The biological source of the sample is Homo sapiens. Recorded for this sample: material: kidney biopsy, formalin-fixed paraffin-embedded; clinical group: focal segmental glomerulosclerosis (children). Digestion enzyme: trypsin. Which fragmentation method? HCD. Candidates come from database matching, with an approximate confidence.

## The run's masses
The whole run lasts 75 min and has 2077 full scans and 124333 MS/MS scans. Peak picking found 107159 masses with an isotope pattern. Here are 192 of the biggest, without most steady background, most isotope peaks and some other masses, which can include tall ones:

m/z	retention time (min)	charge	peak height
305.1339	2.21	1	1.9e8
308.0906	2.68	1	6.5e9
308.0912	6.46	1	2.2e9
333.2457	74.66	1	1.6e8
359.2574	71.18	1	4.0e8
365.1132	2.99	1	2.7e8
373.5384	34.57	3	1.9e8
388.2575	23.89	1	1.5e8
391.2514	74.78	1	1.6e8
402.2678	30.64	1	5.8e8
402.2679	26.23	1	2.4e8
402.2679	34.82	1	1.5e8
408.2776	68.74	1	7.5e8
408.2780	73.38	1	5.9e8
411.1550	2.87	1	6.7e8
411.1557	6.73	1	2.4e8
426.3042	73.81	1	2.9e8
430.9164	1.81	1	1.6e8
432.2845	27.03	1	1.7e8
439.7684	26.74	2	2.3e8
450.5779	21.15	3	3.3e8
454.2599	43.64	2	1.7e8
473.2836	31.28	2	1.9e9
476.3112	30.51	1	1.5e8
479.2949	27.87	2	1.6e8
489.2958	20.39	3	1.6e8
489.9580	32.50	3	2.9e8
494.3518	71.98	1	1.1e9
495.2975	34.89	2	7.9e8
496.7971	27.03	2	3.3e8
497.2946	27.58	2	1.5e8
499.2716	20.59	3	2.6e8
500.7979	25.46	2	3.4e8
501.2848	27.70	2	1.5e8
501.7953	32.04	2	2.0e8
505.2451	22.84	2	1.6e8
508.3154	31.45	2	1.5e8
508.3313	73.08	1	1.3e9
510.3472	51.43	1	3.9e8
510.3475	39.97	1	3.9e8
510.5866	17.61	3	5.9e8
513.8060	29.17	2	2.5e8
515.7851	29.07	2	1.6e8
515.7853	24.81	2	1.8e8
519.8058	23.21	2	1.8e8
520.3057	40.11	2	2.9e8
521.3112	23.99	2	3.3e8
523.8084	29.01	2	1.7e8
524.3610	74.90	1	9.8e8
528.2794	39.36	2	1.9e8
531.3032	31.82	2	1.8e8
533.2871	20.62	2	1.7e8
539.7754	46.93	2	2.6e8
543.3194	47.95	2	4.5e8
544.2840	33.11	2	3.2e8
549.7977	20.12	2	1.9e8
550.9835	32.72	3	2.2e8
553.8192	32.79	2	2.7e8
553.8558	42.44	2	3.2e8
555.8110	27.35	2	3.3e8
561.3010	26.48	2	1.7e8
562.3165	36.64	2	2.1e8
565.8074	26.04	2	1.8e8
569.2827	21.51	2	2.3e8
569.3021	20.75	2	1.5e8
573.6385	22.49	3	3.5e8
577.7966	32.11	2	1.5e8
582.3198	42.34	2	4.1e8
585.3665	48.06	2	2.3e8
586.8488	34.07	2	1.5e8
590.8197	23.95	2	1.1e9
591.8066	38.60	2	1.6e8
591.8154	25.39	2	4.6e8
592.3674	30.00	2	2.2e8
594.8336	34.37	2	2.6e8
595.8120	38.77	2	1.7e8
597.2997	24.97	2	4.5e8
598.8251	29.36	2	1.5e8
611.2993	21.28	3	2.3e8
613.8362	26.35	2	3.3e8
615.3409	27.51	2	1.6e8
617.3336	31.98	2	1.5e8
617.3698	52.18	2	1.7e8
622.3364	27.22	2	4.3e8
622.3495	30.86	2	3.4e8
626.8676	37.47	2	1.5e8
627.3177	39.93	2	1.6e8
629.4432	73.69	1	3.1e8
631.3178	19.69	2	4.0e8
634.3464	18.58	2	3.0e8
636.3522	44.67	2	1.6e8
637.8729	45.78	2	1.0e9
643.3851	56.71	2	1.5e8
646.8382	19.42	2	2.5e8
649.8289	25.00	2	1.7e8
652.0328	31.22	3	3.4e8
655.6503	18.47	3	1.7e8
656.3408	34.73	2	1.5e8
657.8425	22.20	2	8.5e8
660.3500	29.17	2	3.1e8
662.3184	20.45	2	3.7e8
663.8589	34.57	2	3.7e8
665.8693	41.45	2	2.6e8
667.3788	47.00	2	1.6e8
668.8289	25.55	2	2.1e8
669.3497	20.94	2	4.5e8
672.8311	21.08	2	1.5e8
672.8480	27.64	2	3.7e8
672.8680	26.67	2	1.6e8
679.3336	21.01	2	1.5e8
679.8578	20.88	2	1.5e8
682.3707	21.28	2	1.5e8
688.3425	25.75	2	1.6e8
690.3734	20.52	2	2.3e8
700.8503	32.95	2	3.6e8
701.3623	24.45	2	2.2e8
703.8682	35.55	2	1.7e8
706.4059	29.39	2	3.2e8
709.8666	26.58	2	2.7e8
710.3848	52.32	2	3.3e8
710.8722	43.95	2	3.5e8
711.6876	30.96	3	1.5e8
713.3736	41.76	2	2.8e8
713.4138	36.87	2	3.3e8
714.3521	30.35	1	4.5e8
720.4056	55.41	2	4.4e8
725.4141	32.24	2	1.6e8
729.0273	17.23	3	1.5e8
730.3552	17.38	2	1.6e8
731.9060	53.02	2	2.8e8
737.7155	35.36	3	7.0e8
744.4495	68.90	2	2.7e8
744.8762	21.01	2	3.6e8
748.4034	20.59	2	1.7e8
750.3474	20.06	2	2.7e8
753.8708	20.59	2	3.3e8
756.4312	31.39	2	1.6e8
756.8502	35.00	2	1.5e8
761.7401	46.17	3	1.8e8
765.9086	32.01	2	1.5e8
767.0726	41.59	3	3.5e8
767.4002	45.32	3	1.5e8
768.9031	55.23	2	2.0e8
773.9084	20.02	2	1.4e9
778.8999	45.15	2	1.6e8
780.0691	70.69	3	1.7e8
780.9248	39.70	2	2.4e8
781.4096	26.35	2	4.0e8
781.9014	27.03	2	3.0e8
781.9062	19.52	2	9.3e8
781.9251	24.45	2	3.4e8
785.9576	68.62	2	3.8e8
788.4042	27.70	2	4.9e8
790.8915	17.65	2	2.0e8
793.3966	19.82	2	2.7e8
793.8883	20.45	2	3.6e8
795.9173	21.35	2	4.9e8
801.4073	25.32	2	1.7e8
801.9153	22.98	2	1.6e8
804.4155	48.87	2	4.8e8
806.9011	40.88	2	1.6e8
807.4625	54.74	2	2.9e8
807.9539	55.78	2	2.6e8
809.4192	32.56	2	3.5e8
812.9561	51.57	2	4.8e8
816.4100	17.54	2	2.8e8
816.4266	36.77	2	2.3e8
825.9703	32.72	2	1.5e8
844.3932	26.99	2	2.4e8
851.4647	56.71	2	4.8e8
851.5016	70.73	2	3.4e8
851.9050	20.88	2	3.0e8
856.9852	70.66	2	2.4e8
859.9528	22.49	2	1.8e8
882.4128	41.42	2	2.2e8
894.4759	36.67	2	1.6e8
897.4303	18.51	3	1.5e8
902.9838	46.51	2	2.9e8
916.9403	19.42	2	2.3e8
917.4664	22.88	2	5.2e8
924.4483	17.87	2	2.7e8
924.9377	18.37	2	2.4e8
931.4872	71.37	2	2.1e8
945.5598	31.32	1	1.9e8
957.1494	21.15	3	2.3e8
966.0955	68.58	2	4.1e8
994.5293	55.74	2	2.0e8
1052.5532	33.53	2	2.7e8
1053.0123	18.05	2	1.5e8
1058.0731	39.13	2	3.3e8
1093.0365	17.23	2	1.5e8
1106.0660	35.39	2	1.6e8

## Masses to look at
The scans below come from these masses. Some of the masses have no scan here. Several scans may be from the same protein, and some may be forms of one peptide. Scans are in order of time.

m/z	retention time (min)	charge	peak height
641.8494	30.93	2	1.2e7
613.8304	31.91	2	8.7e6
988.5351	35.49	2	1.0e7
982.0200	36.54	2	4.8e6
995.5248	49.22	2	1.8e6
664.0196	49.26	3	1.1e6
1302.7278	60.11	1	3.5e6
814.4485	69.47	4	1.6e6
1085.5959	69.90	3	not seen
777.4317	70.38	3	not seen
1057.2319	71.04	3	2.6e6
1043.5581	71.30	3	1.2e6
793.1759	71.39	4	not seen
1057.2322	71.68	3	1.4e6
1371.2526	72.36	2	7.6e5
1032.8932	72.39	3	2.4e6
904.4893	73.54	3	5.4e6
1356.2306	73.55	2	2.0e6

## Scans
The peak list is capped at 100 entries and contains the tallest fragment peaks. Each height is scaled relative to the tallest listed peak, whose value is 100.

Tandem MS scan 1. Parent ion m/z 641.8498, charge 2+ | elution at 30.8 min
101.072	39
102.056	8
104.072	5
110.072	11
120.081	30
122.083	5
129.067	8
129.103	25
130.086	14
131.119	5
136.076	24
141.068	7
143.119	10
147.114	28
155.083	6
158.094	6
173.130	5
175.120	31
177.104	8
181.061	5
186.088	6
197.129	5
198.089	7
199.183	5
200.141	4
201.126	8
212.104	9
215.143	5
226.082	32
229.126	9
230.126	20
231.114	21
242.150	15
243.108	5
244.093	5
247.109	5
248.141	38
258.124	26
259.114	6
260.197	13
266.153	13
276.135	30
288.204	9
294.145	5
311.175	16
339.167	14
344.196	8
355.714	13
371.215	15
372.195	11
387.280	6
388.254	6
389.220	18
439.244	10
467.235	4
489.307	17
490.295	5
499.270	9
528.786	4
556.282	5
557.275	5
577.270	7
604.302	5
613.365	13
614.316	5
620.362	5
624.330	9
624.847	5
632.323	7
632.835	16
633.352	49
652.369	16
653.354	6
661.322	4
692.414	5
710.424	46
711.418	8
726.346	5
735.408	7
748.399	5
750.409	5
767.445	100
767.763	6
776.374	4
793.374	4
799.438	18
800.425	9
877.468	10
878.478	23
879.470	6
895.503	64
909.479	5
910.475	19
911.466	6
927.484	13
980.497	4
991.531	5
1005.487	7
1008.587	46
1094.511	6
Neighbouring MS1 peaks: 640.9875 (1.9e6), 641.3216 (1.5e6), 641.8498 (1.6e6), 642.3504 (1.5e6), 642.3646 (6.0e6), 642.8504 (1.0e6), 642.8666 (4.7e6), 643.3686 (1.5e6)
Annotated peaks: y1 (147.114); y2 (260.197); y3 (388.254); y4 (489.307); y5 (652.369); y6 (799.438); y7 (927.484); b1 (186.088); b2 (243.108); y1-H2O (129.103); y1-NH3 (130.086); y7-H2O (909.479); y7-NH3 (910.475); b2-NH3 (226.082); b3-NH3 (339.167); b6-H2O (776.374); b8-H2O (1005.487); a1 (158.094); precursor-H2O²⁺ (632.835); internal-IQF (389.220); Q immonium (101.072); F immonium (120.081); Y immonium (136.076)
Shortlist:
1. (+57.02)-QGIQFYTQLK (confidence 75%)

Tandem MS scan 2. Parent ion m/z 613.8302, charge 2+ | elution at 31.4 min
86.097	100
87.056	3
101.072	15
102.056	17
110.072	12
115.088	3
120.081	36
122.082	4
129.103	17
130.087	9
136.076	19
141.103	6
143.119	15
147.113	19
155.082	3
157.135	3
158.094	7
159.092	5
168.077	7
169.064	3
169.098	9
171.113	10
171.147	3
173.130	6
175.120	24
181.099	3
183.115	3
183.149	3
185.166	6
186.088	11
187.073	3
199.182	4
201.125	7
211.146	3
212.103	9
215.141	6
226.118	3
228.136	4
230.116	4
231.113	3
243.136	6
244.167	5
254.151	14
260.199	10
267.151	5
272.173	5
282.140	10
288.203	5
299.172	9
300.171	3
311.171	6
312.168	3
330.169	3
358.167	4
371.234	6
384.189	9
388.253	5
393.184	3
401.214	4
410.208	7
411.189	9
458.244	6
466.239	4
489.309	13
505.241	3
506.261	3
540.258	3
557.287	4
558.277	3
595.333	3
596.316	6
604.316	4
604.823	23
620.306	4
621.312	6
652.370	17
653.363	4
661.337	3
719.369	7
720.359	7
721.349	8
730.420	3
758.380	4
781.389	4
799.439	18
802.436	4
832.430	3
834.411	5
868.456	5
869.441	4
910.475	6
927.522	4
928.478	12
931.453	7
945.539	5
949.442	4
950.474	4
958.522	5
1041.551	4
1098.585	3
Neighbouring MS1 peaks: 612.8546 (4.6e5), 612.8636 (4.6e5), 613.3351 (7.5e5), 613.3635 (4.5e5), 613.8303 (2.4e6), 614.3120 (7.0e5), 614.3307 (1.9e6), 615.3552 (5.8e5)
Annotated peaks: y1 (147.113); y2 (260.199); y3 (388.253); y4 (489.309); y5 (652.370); y6 (799.439); y7 (928.478); y8 (1041.551); y9 (1098.585); b2 (186.088); b3 (299.172); y1-H2O (129.103); y1-NH3 (130.087); y3-NH3 (371.234); y7-H2O (910.475); b2-H2O (168.077); b3-NH3 (282.140); b4-H2O (410.208); b4-NH3 (411.189); b8-H2O (949.442); a1 (101.072); a2 (158.094); precursor-H2O²⁺ (604.823); internal-GI-CO (143.119); internal-GI (171.113); internal-TQ-H2O (212.103); internal-IQ(+0.98)-CO (215.141); internal-TQ (230.116); internal-IQ(+0.98) (243.136); internal-YTQL (506.261); L/I immonium (86.097); F immonium (120.081); Y immonium (136.076)
Shortlist:
1. QGIQ(+0.98)FYTQLK (confidence 99%)

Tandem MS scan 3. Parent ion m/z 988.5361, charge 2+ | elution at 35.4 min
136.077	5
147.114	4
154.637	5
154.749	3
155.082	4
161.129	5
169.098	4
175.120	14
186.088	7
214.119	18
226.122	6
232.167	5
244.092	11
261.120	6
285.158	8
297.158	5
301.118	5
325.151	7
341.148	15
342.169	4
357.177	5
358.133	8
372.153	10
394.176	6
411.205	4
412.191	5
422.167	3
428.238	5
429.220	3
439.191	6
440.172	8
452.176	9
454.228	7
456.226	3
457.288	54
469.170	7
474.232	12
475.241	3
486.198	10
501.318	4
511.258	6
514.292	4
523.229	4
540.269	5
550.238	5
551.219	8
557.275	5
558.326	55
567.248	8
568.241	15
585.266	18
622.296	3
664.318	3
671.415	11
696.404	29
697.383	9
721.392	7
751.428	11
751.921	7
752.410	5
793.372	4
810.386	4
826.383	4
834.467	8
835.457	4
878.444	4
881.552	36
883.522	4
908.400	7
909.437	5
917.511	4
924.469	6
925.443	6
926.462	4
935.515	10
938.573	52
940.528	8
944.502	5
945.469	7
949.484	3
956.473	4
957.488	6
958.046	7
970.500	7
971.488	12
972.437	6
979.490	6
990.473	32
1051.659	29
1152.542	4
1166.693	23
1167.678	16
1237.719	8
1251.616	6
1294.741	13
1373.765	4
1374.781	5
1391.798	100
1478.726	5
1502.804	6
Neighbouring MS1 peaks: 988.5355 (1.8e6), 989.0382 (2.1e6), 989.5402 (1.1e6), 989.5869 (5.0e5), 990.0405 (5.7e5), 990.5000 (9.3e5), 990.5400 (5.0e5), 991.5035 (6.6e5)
Annotated peaks: no ion series assigned
Shortlist: no reliable match

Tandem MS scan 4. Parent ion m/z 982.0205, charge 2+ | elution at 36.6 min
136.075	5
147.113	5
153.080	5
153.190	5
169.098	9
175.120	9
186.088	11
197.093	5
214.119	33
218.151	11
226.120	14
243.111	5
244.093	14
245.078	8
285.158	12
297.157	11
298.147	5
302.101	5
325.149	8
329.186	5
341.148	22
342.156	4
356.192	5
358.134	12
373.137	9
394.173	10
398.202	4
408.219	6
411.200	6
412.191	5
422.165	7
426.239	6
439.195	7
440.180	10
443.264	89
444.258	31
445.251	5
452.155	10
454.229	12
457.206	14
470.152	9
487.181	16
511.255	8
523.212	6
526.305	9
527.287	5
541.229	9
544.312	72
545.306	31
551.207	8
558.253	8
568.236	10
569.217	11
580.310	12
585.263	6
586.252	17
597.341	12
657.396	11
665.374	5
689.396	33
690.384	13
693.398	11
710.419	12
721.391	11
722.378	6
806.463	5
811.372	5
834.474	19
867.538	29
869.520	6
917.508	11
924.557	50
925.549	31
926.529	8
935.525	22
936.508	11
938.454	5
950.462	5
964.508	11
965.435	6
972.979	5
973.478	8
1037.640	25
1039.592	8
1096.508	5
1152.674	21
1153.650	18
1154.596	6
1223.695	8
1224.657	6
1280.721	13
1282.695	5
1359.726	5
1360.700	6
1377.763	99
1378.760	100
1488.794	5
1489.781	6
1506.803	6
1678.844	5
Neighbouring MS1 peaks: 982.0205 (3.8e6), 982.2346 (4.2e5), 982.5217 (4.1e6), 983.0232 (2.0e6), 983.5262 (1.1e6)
Annotated peaks: y1 (147.113); y2 (218.151); y4 (443.264); y5 (544.312); y6 (657.396); y8 (867.538); y9 (924.557); y10 (1037.640); y11 (1152.674); y12 (1223.695); y13 (1280.721); y14 (1377.763); y14²⁺ (689.396); y15 (1506.803); y17 (1678.844); b2 (214.119); b3 (285.158); b5 (457.206); b6 (586.252); b9 (811.372); b12 (1096.508); y3-NH3 (329.186); y4-NH3 (426.239); y5-H2O (526.305); y5-NH3 (527.287); y15-H2O (1488.794); y15-NH3 (1489.781); b2-NH3 (197.093); b4-NH3 (325.149); b5-H2O (439.195); b5-NH3 (440.180); b6-H2O (568.236); b6-NH3 (569.217); a6 (558.253); internal-NA (186.088); internal-PQ (226.120); internal-NAG (243.111); internal-AGD (244.093); internal-DQ(+0.98) (245.078); internal-PQA (297.157); internal-GDQ(+0.98) (302.101); internal-PGAD (341.148); internal-AGDQ(+0.98) (373.137); internal-PGADL (454.229); internal-PGADLG (511.255); y14+i (1378.760)
Shortlist:
1. VNAGDQ(+0.98)PGADLGPLITPQAK (confidence 99%)

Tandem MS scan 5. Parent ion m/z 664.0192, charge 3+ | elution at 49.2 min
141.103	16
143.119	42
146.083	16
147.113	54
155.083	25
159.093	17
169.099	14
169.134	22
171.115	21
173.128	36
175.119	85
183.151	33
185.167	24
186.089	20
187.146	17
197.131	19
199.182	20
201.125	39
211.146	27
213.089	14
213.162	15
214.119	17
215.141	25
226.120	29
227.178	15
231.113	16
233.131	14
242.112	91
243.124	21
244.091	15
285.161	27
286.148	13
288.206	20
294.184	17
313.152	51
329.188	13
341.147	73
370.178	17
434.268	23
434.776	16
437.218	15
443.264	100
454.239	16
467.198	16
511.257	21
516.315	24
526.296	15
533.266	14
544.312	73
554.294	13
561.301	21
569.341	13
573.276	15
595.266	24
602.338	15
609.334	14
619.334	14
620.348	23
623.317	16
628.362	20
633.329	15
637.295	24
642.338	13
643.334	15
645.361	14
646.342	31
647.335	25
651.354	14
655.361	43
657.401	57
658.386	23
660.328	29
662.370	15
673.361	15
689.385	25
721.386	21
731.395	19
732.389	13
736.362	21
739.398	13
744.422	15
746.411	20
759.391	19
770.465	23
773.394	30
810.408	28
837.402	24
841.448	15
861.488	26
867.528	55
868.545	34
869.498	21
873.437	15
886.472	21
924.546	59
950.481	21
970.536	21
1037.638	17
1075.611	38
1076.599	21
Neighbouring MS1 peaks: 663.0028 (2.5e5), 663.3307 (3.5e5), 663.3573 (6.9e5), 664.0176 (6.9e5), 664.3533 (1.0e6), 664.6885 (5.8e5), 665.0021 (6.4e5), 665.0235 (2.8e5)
Compared with scan 4, the neutral mass is about 27.01 Da heavier. The peaks in common include scan 4's y1, y4, y5, y6, y8, y9, y10 and y14²⁺.
Annotated peaks: y1 (147.113); y4 (443.264); y5 (544.312); y6 (657.401); y7 (770.465); y8 (867.528); y8²⁺ (434.268); y9 (924.546); y10 (1037.638); y14²⁺ (689.385); b2 (242.112); b3 (313.152); b4 (370.178); y2-NH3 (201.125); y3-NH3 (329.188); y5-H2O (526.296); y15-H2O²⁺ (744.422); b5-H2O (467.198); a2 (214.119); a3 (285.161); internal-PGA (226.120); internal-DQP (341.147)
Shortlist:
1. (+27.99)-VNAGDQPGADLGPLITPQAK (confidence 90%)

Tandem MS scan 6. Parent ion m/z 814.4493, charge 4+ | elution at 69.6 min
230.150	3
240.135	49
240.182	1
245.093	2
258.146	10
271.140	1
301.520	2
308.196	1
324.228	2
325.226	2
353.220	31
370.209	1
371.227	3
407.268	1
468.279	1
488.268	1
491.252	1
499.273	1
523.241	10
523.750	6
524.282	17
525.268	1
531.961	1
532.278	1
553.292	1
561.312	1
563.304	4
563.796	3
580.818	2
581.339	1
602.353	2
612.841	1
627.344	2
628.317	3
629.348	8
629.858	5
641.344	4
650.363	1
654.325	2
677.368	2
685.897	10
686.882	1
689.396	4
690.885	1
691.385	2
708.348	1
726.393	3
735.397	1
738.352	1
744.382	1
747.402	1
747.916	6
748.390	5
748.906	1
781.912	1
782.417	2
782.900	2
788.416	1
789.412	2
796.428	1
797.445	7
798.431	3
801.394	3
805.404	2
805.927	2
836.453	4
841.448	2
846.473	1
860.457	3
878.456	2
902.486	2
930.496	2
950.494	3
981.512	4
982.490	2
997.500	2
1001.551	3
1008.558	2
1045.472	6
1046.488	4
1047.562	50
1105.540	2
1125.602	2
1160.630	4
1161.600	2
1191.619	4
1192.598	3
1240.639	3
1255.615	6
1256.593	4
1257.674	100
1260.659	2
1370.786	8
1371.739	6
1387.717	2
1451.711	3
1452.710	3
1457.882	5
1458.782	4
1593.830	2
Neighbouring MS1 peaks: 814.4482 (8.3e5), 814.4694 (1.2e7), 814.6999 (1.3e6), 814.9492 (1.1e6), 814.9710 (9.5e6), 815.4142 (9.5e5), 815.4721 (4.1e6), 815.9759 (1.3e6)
Annotated peaks: y6 (654.325); y7 (801.394); y9 (1045.472); y9²⁺ (523.241); y11 (1255.615); y11²⁺ (628.317); y13 (1451.711); y14²⁺ (782.900); b7 (841.448); b9²⁺ (499.273); b10 (1125.602); b10²⁺ (563.304); b11²⁺ (612.841); b12²⁺ (641.344); b13²⁺ (690.885); b14²⁺ (747.916); b15²⁺ (797.445); b15³⁺ (531.961); y11-CH4SO (1191.619); b13²⁺+i (691.385); y13+i (1452.710)
Shortlist:
1. K(+14.02)YAHLVDVGQVGVNVPIPVPLPM(+15.99)FSFTGSR (confidence 30%)
2. KYAHLVD(+14.02)VGQVGVNVPIPVPLPM(+15.99)FSFTGSR (confidence 5%)
The doubt is over which residue is modified.

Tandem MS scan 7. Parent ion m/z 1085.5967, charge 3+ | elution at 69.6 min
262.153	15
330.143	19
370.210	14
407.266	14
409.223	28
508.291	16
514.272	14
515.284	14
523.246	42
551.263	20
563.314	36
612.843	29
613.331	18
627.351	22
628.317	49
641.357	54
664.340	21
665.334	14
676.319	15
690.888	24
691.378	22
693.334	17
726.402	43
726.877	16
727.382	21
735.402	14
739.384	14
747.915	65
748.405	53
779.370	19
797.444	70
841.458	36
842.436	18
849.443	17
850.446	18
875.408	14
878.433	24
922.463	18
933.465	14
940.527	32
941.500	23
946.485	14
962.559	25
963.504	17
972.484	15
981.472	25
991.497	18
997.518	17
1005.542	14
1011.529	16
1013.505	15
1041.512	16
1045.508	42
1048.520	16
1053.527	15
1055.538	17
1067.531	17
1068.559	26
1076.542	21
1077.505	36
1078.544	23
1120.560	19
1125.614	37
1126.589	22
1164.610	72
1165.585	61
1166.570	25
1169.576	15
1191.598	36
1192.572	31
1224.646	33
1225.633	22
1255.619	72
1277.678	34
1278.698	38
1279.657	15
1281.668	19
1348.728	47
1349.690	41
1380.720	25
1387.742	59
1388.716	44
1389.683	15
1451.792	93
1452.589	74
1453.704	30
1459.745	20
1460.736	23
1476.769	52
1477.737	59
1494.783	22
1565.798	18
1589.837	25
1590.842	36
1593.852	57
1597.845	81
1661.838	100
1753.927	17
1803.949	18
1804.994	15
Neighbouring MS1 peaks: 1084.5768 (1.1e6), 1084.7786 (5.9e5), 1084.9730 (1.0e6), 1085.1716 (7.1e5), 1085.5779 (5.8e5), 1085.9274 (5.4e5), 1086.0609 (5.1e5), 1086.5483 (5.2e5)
Annotated peaks: y2 (262.153); y9²⁺ (523.246); y11 (1255.619); y11²⁺ (628.317); b4 (514.272); b5 (627.351); b7 (841.458); b8 (940.527); b10 (1125.614); b10²⁺ (563.314); b11²⁺ (612.843); b12²⁺ (641.357); b13²⁺ (690.888); b14 (1494.783); b14²⁺ (747.915); b15 (1593.852); b15²⁺ (797.444); y13-CH4SO (1387.742); b14-H2O (1476.769); b14-NH3²⁺ (739.384); internal-VGVN (370.210); internal-VPIP (407.266)
Shortlist:
1. K(+14.02)YAHLVDVGQVGVNVPIPVPLPM(+15.99)FSFTGSR (confidence 30%)

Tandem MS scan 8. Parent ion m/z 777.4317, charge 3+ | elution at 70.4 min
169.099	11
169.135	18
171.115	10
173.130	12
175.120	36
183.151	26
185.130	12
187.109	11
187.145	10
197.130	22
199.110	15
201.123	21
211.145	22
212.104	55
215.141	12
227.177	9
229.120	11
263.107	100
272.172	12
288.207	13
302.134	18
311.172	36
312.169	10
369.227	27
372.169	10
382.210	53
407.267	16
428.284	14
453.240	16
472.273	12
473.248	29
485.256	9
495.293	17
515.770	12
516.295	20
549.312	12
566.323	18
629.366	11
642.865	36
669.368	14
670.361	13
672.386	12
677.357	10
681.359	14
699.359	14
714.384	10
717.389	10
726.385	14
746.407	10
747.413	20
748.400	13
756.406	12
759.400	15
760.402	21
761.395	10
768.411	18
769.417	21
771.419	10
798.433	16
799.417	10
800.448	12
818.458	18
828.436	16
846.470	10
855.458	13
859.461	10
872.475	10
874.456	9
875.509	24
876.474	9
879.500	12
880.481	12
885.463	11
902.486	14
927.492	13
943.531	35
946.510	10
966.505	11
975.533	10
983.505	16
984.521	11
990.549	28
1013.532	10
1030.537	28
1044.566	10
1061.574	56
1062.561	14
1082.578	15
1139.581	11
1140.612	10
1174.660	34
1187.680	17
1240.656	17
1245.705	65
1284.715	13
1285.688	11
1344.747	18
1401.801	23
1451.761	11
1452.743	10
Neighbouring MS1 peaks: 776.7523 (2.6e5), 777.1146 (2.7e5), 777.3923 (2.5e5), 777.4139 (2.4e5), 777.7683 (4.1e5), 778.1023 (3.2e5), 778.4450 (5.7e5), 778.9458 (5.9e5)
Annotated peaks: y2 (263.107); y4 (473.248); y6 (669.368); y8 (879.500); b3 (372.169); b4 (485.256); b6 (699.359); b7 (798.433); b9 (983.505); b10 (1082.578); b11 (1139.581); b14 (1451.761); b14²⁺ (726.385); y2-CH4SO (199.110); y11-NH3 (1174.660); b14-H2O²⁺ (717.389); precursor-H2O³⁺ (771.419)
Shortlist:
1. YAHLVDVGQVGVNVPIPVPLPM(+15.99) (confidence 65%)
2. YAHLVDVGQVGVNVPIPVPLP(+15.99)M (confidence 25%)
The doubt is over which residue is modified.

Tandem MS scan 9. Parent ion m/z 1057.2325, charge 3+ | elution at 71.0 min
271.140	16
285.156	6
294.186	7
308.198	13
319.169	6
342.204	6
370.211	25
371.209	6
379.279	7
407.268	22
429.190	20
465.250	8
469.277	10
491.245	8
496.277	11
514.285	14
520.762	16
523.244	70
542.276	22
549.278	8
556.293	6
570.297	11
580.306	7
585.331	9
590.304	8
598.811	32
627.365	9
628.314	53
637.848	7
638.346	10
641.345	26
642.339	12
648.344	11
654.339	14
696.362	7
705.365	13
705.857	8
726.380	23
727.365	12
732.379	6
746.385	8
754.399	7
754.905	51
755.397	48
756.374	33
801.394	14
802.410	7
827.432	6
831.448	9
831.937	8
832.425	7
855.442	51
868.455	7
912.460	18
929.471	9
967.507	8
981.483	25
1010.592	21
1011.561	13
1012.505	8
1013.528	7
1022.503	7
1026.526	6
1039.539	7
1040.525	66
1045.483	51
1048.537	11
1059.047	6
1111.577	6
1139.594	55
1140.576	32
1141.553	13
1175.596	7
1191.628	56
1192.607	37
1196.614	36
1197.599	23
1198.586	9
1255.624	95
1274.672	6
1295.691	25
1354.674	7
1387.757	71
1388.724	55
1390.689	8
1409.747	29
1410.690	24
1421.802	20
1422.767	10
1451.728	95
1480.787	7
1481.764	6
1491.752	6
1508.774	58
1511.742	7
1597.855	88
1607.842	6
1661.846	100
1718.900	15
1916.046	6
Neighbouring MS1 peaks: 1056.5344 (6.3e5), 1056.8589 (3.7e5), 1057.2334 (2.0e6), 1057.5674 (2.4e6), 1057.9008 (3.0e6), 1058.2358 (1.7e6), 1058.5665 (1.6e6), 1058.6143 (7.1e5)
Annotated peaks: y3 (319.169); y7 (801.394); y9 (1045.483); y9²⁺ (523.244); y11 (1255.624); y11²⁺ (628.314); y12 (1354.674); y13 (1451.728); y13²⁺ (726.380); y15²⁺ (831.448); b3 (429.190); b4 (542.276); b5 (641.345); b6 (756.374); b7 (855.442); b8 (912.460); b9 (1040.525); b9²⁺ (520.762); b10 (1139.594); b10²⁺ (570.297); b11 (1196.614); b11²⁺ (598.811); b12 (1295.691); b12²⁺ (648.344); b13 (1409.747); b13²⁺ (705.365); b14 (1508.774); b14²⁺ (754.905); b16 (1718.900); y5-H2O (549.278); y9-CH4SO (981.483); y9-CH4SO²⁺ (491.245); y10-H2O (1140.576); y10-NH3 (1141.553); y11-CH4SO (1191.628); y17-NH3²⁺ (929.471); b9-H2O (1022.503); b11-NH3²⁺ (590.304); b13-H2O²⁺ (696.362); b14-NH3 (1491.752); b14-NH3²⁺ (746.385); internal-GVN (271.140); internal-VGQ (285.156); internal-PIP (308.198); internal-VGVN (370.211); internal-VPIP (407.268)
Shortlist:
1. YAH(+57.02)LVDVGQVGVNVPIPVPLPM(+15.99)FSFTGSR (confidence 65%)
2. (+57.02)-YAHLVDVGQVGVNVPIPVPLPM(+15.99)FSFTGSR (confidence 5%)
The doubt is over which residue is modified.

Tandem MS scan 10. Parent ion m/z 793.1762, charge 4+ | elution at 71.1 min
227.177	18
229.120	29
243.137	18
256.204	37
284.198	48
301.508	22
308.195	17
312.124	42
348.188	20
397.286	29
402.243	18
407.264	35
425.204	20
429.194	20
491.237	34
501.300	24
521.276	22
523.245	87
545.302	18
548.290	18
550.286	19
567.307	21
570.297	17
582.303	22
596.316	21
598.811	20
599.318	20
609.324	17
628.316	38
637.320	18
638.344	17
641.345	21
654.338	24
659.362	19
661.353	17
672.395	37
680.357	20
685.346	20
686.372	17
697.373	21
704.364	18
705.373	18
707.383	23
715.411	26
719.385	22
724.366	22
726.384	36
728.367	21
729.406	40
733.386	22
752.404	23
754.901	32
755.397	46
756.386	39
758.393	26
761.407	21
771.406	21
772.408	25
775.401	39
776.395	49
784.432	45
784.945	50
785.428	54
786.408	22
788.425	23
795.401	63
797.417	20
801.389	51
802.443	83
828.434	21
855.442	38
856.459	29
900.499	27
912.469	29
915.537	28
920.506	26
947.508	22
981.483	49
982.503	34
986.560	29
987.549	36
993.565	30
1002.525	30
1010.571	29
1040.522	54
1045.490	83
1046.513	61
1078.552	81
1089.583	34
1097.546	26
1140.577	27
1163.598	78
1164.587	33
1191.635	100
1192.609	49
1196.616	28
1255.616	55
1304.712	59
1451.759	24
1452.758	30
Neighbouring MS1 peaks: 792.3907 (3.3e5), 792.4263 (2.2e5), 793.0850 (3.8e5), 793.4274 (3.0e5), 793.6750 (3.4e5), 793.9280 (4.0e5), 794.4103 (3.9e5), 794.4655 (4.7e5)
Annotated peaks: y6 (654.338); y7 (801.389); y9 (1045.490); y9²⁺ (523.245); y11 (1255.616); y11²⁺ (628.316); y13 (1451.759); y13²⁺ (726.384); y18²⁺ (987.549); y28⁴⁺ (752.404); b3 (429.194); b5 (641.345); b6 (756.386); b7 (855.442); b8 (912.469); b9 (1040.522); b10²⁺ (570.297); b11 (1196.616); b11²⁺ (598.811); b13²⁺ (705.373); b14²⁺ (754.901); y9-CH4SO (981.483); y10-H2O (1140.577); y11-CH4SO²⁺ (596.316); b11²⁺+i (599.318); b14²⁺+i (755.397); y13+i (1452.758)
Shortlist:
1. YAH(+57.02)LVDVGQVGVNVPIPVPLPM(+15.99)FSFTGSR (confidence 20%)
2. (+57.02)-YAHLVDVGQVGVNVPIPVPLPM(+15.99)FSFTGSR (confidence 15%)
The doubt is over which residue is modified.

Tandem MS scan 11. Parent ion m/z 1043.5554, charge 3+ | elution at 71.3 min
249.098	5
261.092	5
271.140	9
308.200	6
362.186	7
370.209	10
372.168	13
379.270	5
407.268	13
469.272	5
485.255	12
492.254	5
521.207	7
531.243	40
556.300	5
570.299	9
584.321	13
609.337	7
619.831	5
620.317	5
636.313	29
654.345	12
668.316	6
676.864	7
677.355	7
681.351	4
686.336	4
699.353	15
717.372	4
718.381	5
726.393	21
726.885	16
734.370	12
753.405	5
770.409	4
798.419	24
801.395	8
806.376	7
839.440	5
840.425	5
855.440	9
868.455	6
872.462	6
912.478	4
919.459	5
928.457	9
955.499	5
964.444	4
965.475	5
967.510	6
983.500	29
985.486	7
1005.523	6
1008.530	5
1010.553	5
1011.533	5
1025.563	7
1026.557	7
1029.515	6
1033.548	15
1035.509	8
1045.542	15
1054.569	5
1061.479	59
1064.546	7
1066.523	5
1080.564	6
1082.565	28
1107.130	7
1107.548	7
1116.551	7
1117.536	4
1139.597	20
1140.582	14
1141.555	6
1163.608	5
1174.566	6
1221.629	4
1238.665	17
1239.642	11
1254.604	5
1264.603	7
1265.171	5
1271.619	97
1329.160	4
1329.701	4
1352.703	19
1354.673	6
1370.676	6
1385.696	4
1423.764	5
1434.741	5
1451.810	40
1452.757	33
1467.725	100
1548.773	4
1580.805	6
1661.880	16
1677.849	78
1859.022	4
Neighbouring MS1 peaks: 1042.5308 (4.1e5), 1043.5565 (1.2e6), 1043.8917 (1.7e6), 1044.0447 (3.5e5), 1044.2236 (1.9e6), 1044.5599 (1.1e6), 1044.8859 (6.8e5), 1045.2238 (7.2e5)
Annotated peaks: y7 (801.395); y9 (1061.479); y9²⁺ (531.243); y10 (1174.566); y11 (1271.619); y11²⁺ (636.313); y12 (1370.676); y13 (1467.725); y13²⁺ (734.370); y14 (1580.805); y15 (1677.849); y15²⁺ (839.440); b3 (372.168); b4 (485.255); b5 (584.321); b6 (699.353); b7 (798.419); b8 (855.440); b9 (983.500); b9²⁺ (492.254); b10 (1082.565); b11 (1139.597); b11²⁺ (570.299); b12 (1238.665); b12²⁺ (619.831); b13 (1352.703); b13²⁺ (676.864); b14²⁺ (726.393); y11-NH3 (1254.604); b6-H2O (681.351); b9-H2O (965.475); b10-H2O (1064.546); b12-NH3 (1221.629); b14-NH3 (1434.741); b14-H2O²⁺ (717.372); a9 (955.499); a10 (1054.569); internal-PM(+31.99) (261.092); internal-GVN (271.140); internal-PIP (308.200); internal-VGVN (370.209); internal-VPIP (407.268)
Shortlist:
1. YAHLVDVGQVGVNVPIPVPLPM(+31.99)FSFTGSR (confidence 90%)

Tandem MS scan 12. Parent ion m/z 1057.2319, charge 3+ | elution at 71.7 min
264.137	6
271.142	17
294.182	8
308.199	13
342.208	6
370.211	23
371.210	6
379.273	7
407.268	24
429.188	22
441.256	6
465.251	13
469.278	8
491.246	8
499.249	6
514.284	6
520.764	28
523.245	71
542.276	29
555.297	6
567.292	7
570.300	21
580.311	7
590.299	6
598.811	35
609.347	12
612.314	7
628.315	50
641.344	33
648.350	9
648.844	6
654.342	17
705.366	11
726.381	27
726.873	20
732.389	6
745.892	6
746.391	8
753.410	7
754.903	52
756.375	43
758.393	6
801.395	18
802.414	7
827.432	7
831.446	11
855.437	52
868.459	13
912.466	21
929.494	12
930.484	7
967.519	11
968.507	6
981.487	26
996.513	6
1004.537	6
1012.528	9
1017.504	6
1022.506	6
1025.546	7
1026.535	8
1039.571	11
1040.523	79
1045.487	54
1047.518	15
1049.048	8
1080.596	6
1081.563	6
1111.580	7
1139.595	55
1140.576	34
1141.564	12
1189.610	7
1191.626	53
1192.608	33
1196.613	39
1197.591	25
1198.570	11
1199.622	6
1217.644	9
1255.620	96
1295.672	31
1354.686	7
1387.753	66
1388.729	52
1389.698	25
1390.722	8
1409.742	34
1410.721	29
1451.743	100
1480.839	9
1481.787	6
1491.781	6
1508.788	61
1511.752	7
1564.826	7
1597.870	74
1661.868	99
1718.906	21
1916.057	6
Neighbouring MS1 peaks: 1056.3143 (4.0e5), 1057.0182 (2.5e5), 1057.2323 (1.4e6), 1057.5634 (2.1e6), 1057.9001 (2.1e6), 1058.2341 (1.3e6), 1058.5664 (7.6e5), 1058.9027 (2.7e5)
Annotated peaks: y5 (567.292); y7 (801.395); y9 (1045.487); y9²⁺ (523.245); y11 (1255.620); y11²⁺ (628.315); y12 (1354.686); y13 (1451.743); y13²⁺ (726.381); y14 (1564.826); y15 (1661.868); y15²⁺ (831.446); b3 (429.188); b4 (542.276); b5 (641.344); b6 (756.375); b7 (855.437); b8 (912.466); b9 (1040.523); b9²⁺ (520.764); b10 (1139.595); b10²⁺ (570.300); b11 (1196.613); b11²⁺ (598.811); b12 (1295.672); b12²⁺ (648.350); b13 (1409.742); b13²⁺ (705.366); b14 (1508.788); b14²⁺ (754.903); y9-CH4SO (981.487); y9-CH4SO²⁺ (491.246); y11-CH4SO (1191.626); y13-CH4SO (1387.753); y17-NH3²⁺ (929.494); b9-H2O (1022.506); b11-NH3²⁺ (590.299); b14-NH3 (1491.781); b14-H2O²⁺ (745.892); b14-NH3²⁺ (746.391); a4 (514.284); a9 (1012.528); internal-GVN (271.142); internal-PVP (294.182); internal-PIP (308.199); internal-VGVN (370.211); internal-VPIP (407.268)
Shortlist:
1. YAH(+57.02)LVDVGQVGVNVPIPVPLPM(+15.99)FSFTGSR (confidence 60%)
2. (+57.02)-YAHLVDVGQVGVNVPIPVPLPM(+15.99)FSFTGSR (confidence 10%)
The doubt is over which residue is modified.

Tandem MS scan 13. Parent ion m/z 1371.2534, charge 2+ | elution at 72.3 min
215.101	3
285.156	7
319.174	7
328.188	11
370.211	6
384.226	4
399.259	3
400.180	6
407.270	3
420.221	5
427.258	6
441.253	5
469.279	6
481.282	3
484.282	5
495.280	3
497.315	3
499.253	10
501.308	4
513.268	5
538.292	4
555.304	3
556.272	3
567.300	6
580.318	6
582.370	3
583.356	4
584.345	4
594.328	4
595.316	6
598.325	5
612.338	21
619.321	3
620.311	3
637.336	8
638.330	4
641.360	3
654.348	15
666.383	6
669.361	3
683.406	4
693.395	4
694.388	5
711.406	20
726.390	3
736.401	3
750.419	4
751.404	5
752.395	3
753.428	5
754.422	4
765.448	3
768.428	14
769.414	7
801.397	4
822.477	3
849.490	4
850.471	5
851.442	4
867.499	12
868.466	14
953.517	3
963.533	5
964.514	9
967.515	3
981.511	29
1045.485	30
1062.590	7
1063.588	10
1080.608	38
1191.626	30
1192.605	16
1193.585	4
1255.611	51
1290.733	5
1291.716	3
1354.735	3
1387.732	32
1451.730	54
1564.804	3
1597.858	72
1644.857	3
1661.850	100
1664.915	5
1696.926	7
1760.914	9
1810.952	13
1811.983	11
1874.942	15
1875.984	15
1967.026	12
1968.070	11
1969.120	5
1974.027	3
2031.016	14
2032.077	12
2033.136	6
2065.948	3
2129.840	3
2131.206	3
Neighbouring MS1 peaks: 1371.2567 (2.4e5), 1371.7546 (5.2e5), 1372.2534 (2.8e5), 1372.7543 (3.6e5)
Annotated peaks: y3 (319.174); y4 (420.221); y5 (567.300); y7 (801.397); y9 (1045.485); y11 (1255.611); y13 (1451.730); y14 (1564.804); y15 (1661.850); y16 (1760.914); y18 (1974.027); b3 (328.188); b4 (427.258); b5 (484.282); b6 (612.338); b7 (711.406); b8 (768.428); b9 (867.499); b11 (1080.608); b13 (1290.733); y11-CH4SO (1191.626); y15-NH3 (1644.857); b6-H2O (594.328); b6-NH3 (595.316); b7-H2O (693.395); b7-NH3 (694.388); b8-H2O (750.419); b8-NH3 (751.404); b9-H2O (849.490); b9-NH3 (850.471); b10-H2O (963.533); b10-NH3 (964.514); b11-H2O (1062.590); b11-NH3 (1063.588); a4 (399.259); a6 (584.345); a7 (683.406); internal-VD (215.101); internal-VGQ (285.156); internal-VGVN (370.211); internal-VGQV (384.226); internal-VPIP (407.270)
Shortlist:
1. LVDVGQVGVNVPIPVPLPM(+15.99)FSFTGSR (confidence 85%)
2. LVDVGQVGVNVPIPVPLP(+15.99)MFSFTGSR (confidence 15%)
The doubt is over which residue is modified.

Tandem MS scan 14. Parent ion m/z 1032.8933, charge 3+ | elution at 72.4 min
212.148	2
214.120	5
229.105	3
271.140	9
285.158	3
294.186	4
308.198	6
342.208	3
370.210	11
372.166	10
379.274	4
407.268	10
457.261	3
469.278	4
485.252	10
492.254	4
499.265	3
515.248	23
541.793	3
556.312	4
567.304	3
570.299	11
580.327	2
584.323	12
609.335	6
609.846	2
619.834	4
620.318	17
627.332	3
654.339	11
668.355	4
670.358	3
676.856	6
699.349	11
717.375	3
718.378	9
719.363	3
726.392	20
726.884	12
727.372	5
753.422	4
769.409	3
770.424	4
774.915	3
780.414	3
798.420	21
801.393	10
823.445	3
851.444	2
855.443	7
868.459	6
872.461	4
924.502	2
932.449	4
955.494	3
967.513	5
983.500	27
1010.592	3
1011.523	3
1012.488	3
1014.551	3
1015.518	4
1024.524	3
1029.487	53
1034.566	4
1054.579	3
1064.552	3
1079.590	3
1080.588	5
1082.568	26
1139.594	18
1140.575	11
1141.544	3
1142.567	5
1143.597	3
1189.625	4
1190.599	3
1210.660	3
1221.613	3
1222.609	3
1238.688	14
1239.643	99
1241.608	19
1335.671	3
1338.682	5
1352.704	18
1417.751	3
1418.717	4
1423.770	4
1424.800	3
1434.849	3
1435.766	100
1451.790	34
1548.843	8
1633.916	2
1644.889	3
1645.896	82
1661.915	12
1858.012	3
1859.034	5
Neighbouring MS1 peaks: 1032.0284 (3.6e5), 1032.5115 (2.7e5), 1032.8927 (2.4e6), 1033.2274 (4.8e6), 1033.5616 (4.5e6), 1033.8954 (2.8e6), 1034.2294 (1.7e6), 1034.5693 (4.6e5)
Relative to scan 11, the neutral mass is about 31.99 Da lighter. Recurring here: that scan's b10, b11, b11²⁺, b12²⁺, b13, b13²⁺, b14²⁺ and y7. Shifted by that mass, divided by the ion's charge: that scan's y9 to 1029.487, y9²⁺ to 515.248, y10 to 1142.567, y11 to 1239.643, y11²⁺ to 620.318.
Annotated peaks: y7 (801.393); y9 (1029.487); y9²⁺ (515.248); y10 (1142.567); y11 (1239.643); y11²⁺ (620.318); y12 (1338.682); y13 (1435.766); y13²⁺ (718.378); y15 (1645.896); y15²⁺ (823.445); b3 (372.166); b4 (485.252); b5 (584.323); b6 (699.349); b7 (798.420); b8 (855.443); b9 (983.500); b9²⁺ (492.254); b10 (1082.568); b10²⁺ (541.793); b11 (1139.594); b11²⁺ (570.299); b12²⁺ (619.834); b13 (1352.704); b13²⁺ (676.856); b14 (1451.790); b14²⁺ (726.392); b15 (1548.843); b15²⁺ (774.915); b16 (1661.915); b18 (1858.012); y11-NH3 (1222.609); y13-H2O (1417.751); y13-NH3 (1418.717); b7-H2O (780.414); b10-H2O (1064.552); b13-NH3 (1335.671); b14-H2O²⁺ (717.375); b16-NH3 (1644.889); a4 (457.261); a7 (770.424); a10 (1054.579); a14 (1423.770); a16 (1633.916); internal-VN (214.120); internal-GVN (271.140); internal-VGQ (285.158); internal-PIP (308.198); internal-VGVN (370.210); internal-VPIP (407.268)
Shortlist:
1. YAHLVDVGQVGVNVPIPVPLPMFSFTGSR (confidence 99%)

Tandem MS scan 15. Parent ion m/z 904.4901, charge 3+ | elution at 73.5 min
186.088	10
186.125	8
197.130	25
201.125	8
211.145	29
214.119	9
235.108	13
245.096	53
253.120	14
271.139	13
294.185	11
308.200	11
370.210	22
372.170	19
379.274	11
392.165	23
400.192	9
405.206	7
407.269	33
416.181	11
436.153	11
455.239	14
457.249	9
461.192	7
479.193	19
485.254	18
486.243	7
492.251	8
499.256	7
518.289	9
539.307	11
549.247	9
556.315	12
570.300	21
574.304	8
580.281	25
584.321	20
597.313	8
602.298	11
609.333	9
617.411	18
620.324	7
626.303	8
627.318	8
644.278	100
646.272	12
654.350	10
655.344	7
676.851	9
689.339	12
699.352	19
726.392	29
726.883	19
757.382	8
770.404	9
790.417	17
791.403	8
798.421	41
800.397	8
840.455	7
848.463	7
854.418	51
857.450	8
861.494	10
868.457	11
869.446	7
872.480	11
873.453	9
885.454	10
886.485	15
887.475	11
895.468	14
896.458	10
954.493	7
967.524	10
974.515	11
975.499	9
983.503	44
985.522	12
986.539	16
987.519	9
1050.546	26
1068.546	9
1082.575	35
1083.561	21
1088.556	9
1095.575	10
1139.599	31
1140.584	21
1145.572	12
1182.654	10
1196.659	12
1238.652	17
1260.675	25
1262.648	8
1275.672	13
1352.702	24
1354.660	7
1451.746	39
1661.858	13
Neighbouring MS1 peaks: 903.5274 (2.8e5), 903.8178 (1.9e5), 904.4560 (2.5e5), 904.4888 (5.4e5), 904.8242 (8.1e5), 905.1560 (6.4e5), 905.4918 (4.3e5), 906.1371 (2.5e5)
Against scan 14, the neutral mass is about 385.21 Da lighter. The peaks in common include scan 14's b9, b9²⁺, b10, b11, b11²⁺, b13, b13²⁺ and b14²⁺. Moved by the same mass: that scan's y9 to 644.278 (y5 here), y11 to 854.418 (y7 here), y13 to 1050.546 (y9 here), y15 to 1260.675 (y11 here).
Annotated peaks: y2 (253.120); y3 (400.192); y5 (644.278); y7 (854.418); y9 (1050.546); y11 (1260.675); b2 (235.108); b3 (372.170); b4 (485.254); b5 (584.321); b6 (699.352); b7 (798.421); b9 (983.503); b9²⁺ (492.251); b10 (1082.575); b11 (1139.599); b11²⁺ (570.300); b12 (1238.652); b13 (1352.702); b13²⁺ (676.851); b14²⁺ (726.392); y5-CH4SO (580.281); y7-CH4SO (790.417); y9-CH4SO (986.539); internal-GVN (271.139); internal-PVP (294.185); internal-PIP (308.200); internal-VGVN (370.210); internal-PM(+15.99)F (392.165); internal-VPIP (407.269); internal-PLPM(+15.99) (455.239); internal-PIPVPL (617.411); internal-PLPM(+15.99)FS (689.339)
Shortlist:
1. YAHLVDVGQVGVNVPIPVPLPM(+15.99)FSF (confidence 75%)
2. YAHLVDVGQVGVNVPIPVPLP(+15.99)MFSF (confidence 25%)
The doubt is over which residue is modified.

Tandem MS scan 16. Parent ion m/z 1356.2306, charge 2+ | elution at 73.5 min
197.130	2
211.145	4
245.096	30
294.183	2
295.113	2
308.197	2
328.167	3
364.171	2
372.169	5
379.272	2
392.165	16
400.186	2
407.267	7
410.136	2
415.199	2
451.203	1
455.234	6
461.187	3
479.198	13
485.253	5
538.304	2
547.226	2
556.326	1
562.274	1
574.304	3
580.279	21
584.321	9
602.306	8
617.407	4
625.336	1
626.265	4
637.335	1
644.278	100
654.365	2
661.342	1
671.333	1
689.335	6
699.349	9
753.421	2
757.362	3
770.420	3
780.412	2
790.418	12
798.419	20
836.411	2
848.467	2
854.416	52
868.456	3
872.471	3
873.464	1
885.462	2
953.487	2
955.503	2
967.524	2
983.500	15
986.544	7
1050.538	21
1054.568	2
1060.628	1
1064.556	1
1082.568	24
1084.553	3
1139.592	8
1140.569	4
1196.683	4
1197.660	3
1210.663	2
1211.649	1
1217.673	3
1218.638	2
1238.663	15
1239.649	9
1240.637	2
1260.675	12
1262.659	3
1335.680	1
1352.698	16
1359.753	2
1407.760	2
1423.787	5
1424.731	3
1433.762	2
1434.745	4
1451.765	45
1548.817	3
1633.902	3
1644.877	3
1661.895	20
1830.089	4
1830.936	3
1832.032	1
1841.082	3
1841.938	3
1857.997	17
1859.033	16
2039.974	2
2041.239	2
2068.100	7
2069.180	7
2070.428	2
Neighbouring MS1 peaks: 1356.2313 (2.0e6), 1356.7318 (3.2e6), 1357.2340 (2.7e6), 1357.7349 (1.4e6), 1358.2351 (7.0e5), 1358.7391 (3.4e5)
Compared with scan 14, the neutral mass is about 385.21 Da lighter. The peaks in common include scan 14's b7, b9, b10, b11, b13, b14, b15 and b16. Moved by the same mass: that scan's y9 to 644.278 (y5 here), y10 to 757.362 (y6 here), y11 to 854.416 (y7 here), y12 to 953.487 (y8 here), y13 to 1050.538 (y9 here).
Annotated peaks: y3 (400.186); y4 (547.226); y5 (644.278); y6 (757.362); y7 (854.416); y8 (953.487); y9 (1050.538); y11 (1260.675); y12 (1359.753); b3 (372.169); b4 (485.253); b5 (584.321); b6 (699.349); b7 (798.419); b9 (983.500); b10 (1082.568); b11 (1139.592); b12 (1238.663); b13 (1352.698); b14 (1451.765); b15 (1548.817); b16 (1661.895); y5-CH4SO (580.279); y5-H2O (626.265); y7-CH4SO (790.418); y7-H2O (836.411); y9-CH4SO (986.544); y11-CH4SO (1196.683); b7-H2O (780.412); b10-H2O (1064.556); b13-NH3 (1335.680); b14-H2O (1433.762); b14-NH3 (1434.745); b16-NH3 (1644.877); a5 (556.326); a7 (770.420); a9 (955.503); a10 (1054.568); a12 (1210.663); internal-VP (197.130); internal-PI (211.145); internal-PM(+15.99) (245.096); internal-PVP (294.183); internal-M(+15.99)F (295.113); internal-PIP (308.197); internal-PM(+15.99)F (392.165); internal-VPIP (407.267); internal-PLPM(+15.99) (455.234); internal-PM(+15.99)FS (479.198); internal-PLPM(+15.99)F (602.306); internal-PIPVPL (617.407); internal-PLPM(+15.99)FS (689.335)
Shortlist:
1. YAHLVDVGQVGVNVPIPVPLPM(+15.99)FSF (confidence 95%)

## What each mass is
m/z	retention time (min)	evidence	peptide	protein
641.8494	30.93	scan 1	(+57.02)-QGIQFYTQLK (uncertain)	ALDH6A1, if the peptide is right
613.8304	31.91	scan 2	QGIQ(+0.98)FYTQLK	ALDH6A1
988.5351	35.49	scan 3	unknown	-
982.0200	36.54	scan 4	VNAGDQ(+0.98)PGADLGPLITPQAK	ALDH6A1
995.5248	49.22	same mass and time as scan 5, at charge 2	(+27.99)-VNAGDQPGADLGPLITPQAK	ALDH6A1
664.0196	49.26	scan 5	(+27.99)-VNAGDQPGADLGPLITPQAK	ALDH6A1
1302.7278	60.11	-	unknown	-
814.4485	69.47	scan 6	K(+14.02)YAHLVDVGQVGVNVPIPVPLPM(+15.99)FSFTGSR (only a guess)	ALDH6A1, if the peptide is right
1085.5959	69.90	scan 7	K(+14.02)YAHLVDVGQVGVNVPIPVPLPM(+15.99)FSFTGSR (only a guess)	ALDH6A1, if the peptide is right
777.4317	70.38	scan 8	YAHLVDVGQVGVNVPIPVPLPM(+15.99) (site uncertain)	ALDH6A1
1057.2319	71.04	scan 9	YAH(+57.02)LVDVGQVGVNVPIPVPLPM(+15.99)FSFTGSR (uncertain)	ALDH6A1, if the peptide is right
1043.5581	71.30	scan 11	YAHLVDVGQVGVNVPIPVPLPM(+31.99)FSFTGSR	ALDH6A1
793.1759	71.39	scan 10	YAH(+57.02)LVDVGQVGVNVPIPVPLPM(+15.99)FSFTGSR (only a guess)	ALDH6A1, if the peptide is right
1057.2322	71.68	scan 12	YAH(+57.02)LVDVGQVGVNVPIPVPLPM(+15.99)FSFTGSR (uncertain)	ALDH6A1, if the peptide is right
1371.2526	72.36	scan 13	LVDVGQVGVNVPIPVPLPM(+15.99)FSFTGSR (site uncertain)	ALDH6A1
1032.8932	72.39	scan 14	YAHLVDVGQVGVNVPIPVPLPMFSFTGSR	ALDH6A1
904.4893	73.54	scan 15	YAHLVDVGQVGVNVPIPVPLPM(+15.99)FSF (site uncertain)	ALDH6A1
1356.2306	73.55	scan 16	YAHLVDVGQVGVNVPIPVPLPM(+15.99)FSF	ALDH6A1

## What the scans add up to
- Scans 2, 4, 5, 8, 11, 13, 14, 15 and 16: 6 peptides of Methylmalonate-semialdehyde/malonate-semialdehyde dehydrogenase [acylating], mitochondrial (ALDH6A1, Q02252). These scans cover residues 345-364, 460-488 and 501-510 of its 535 residues. Scans 1, 6, 7, 9, 10 and 12 may belong here too.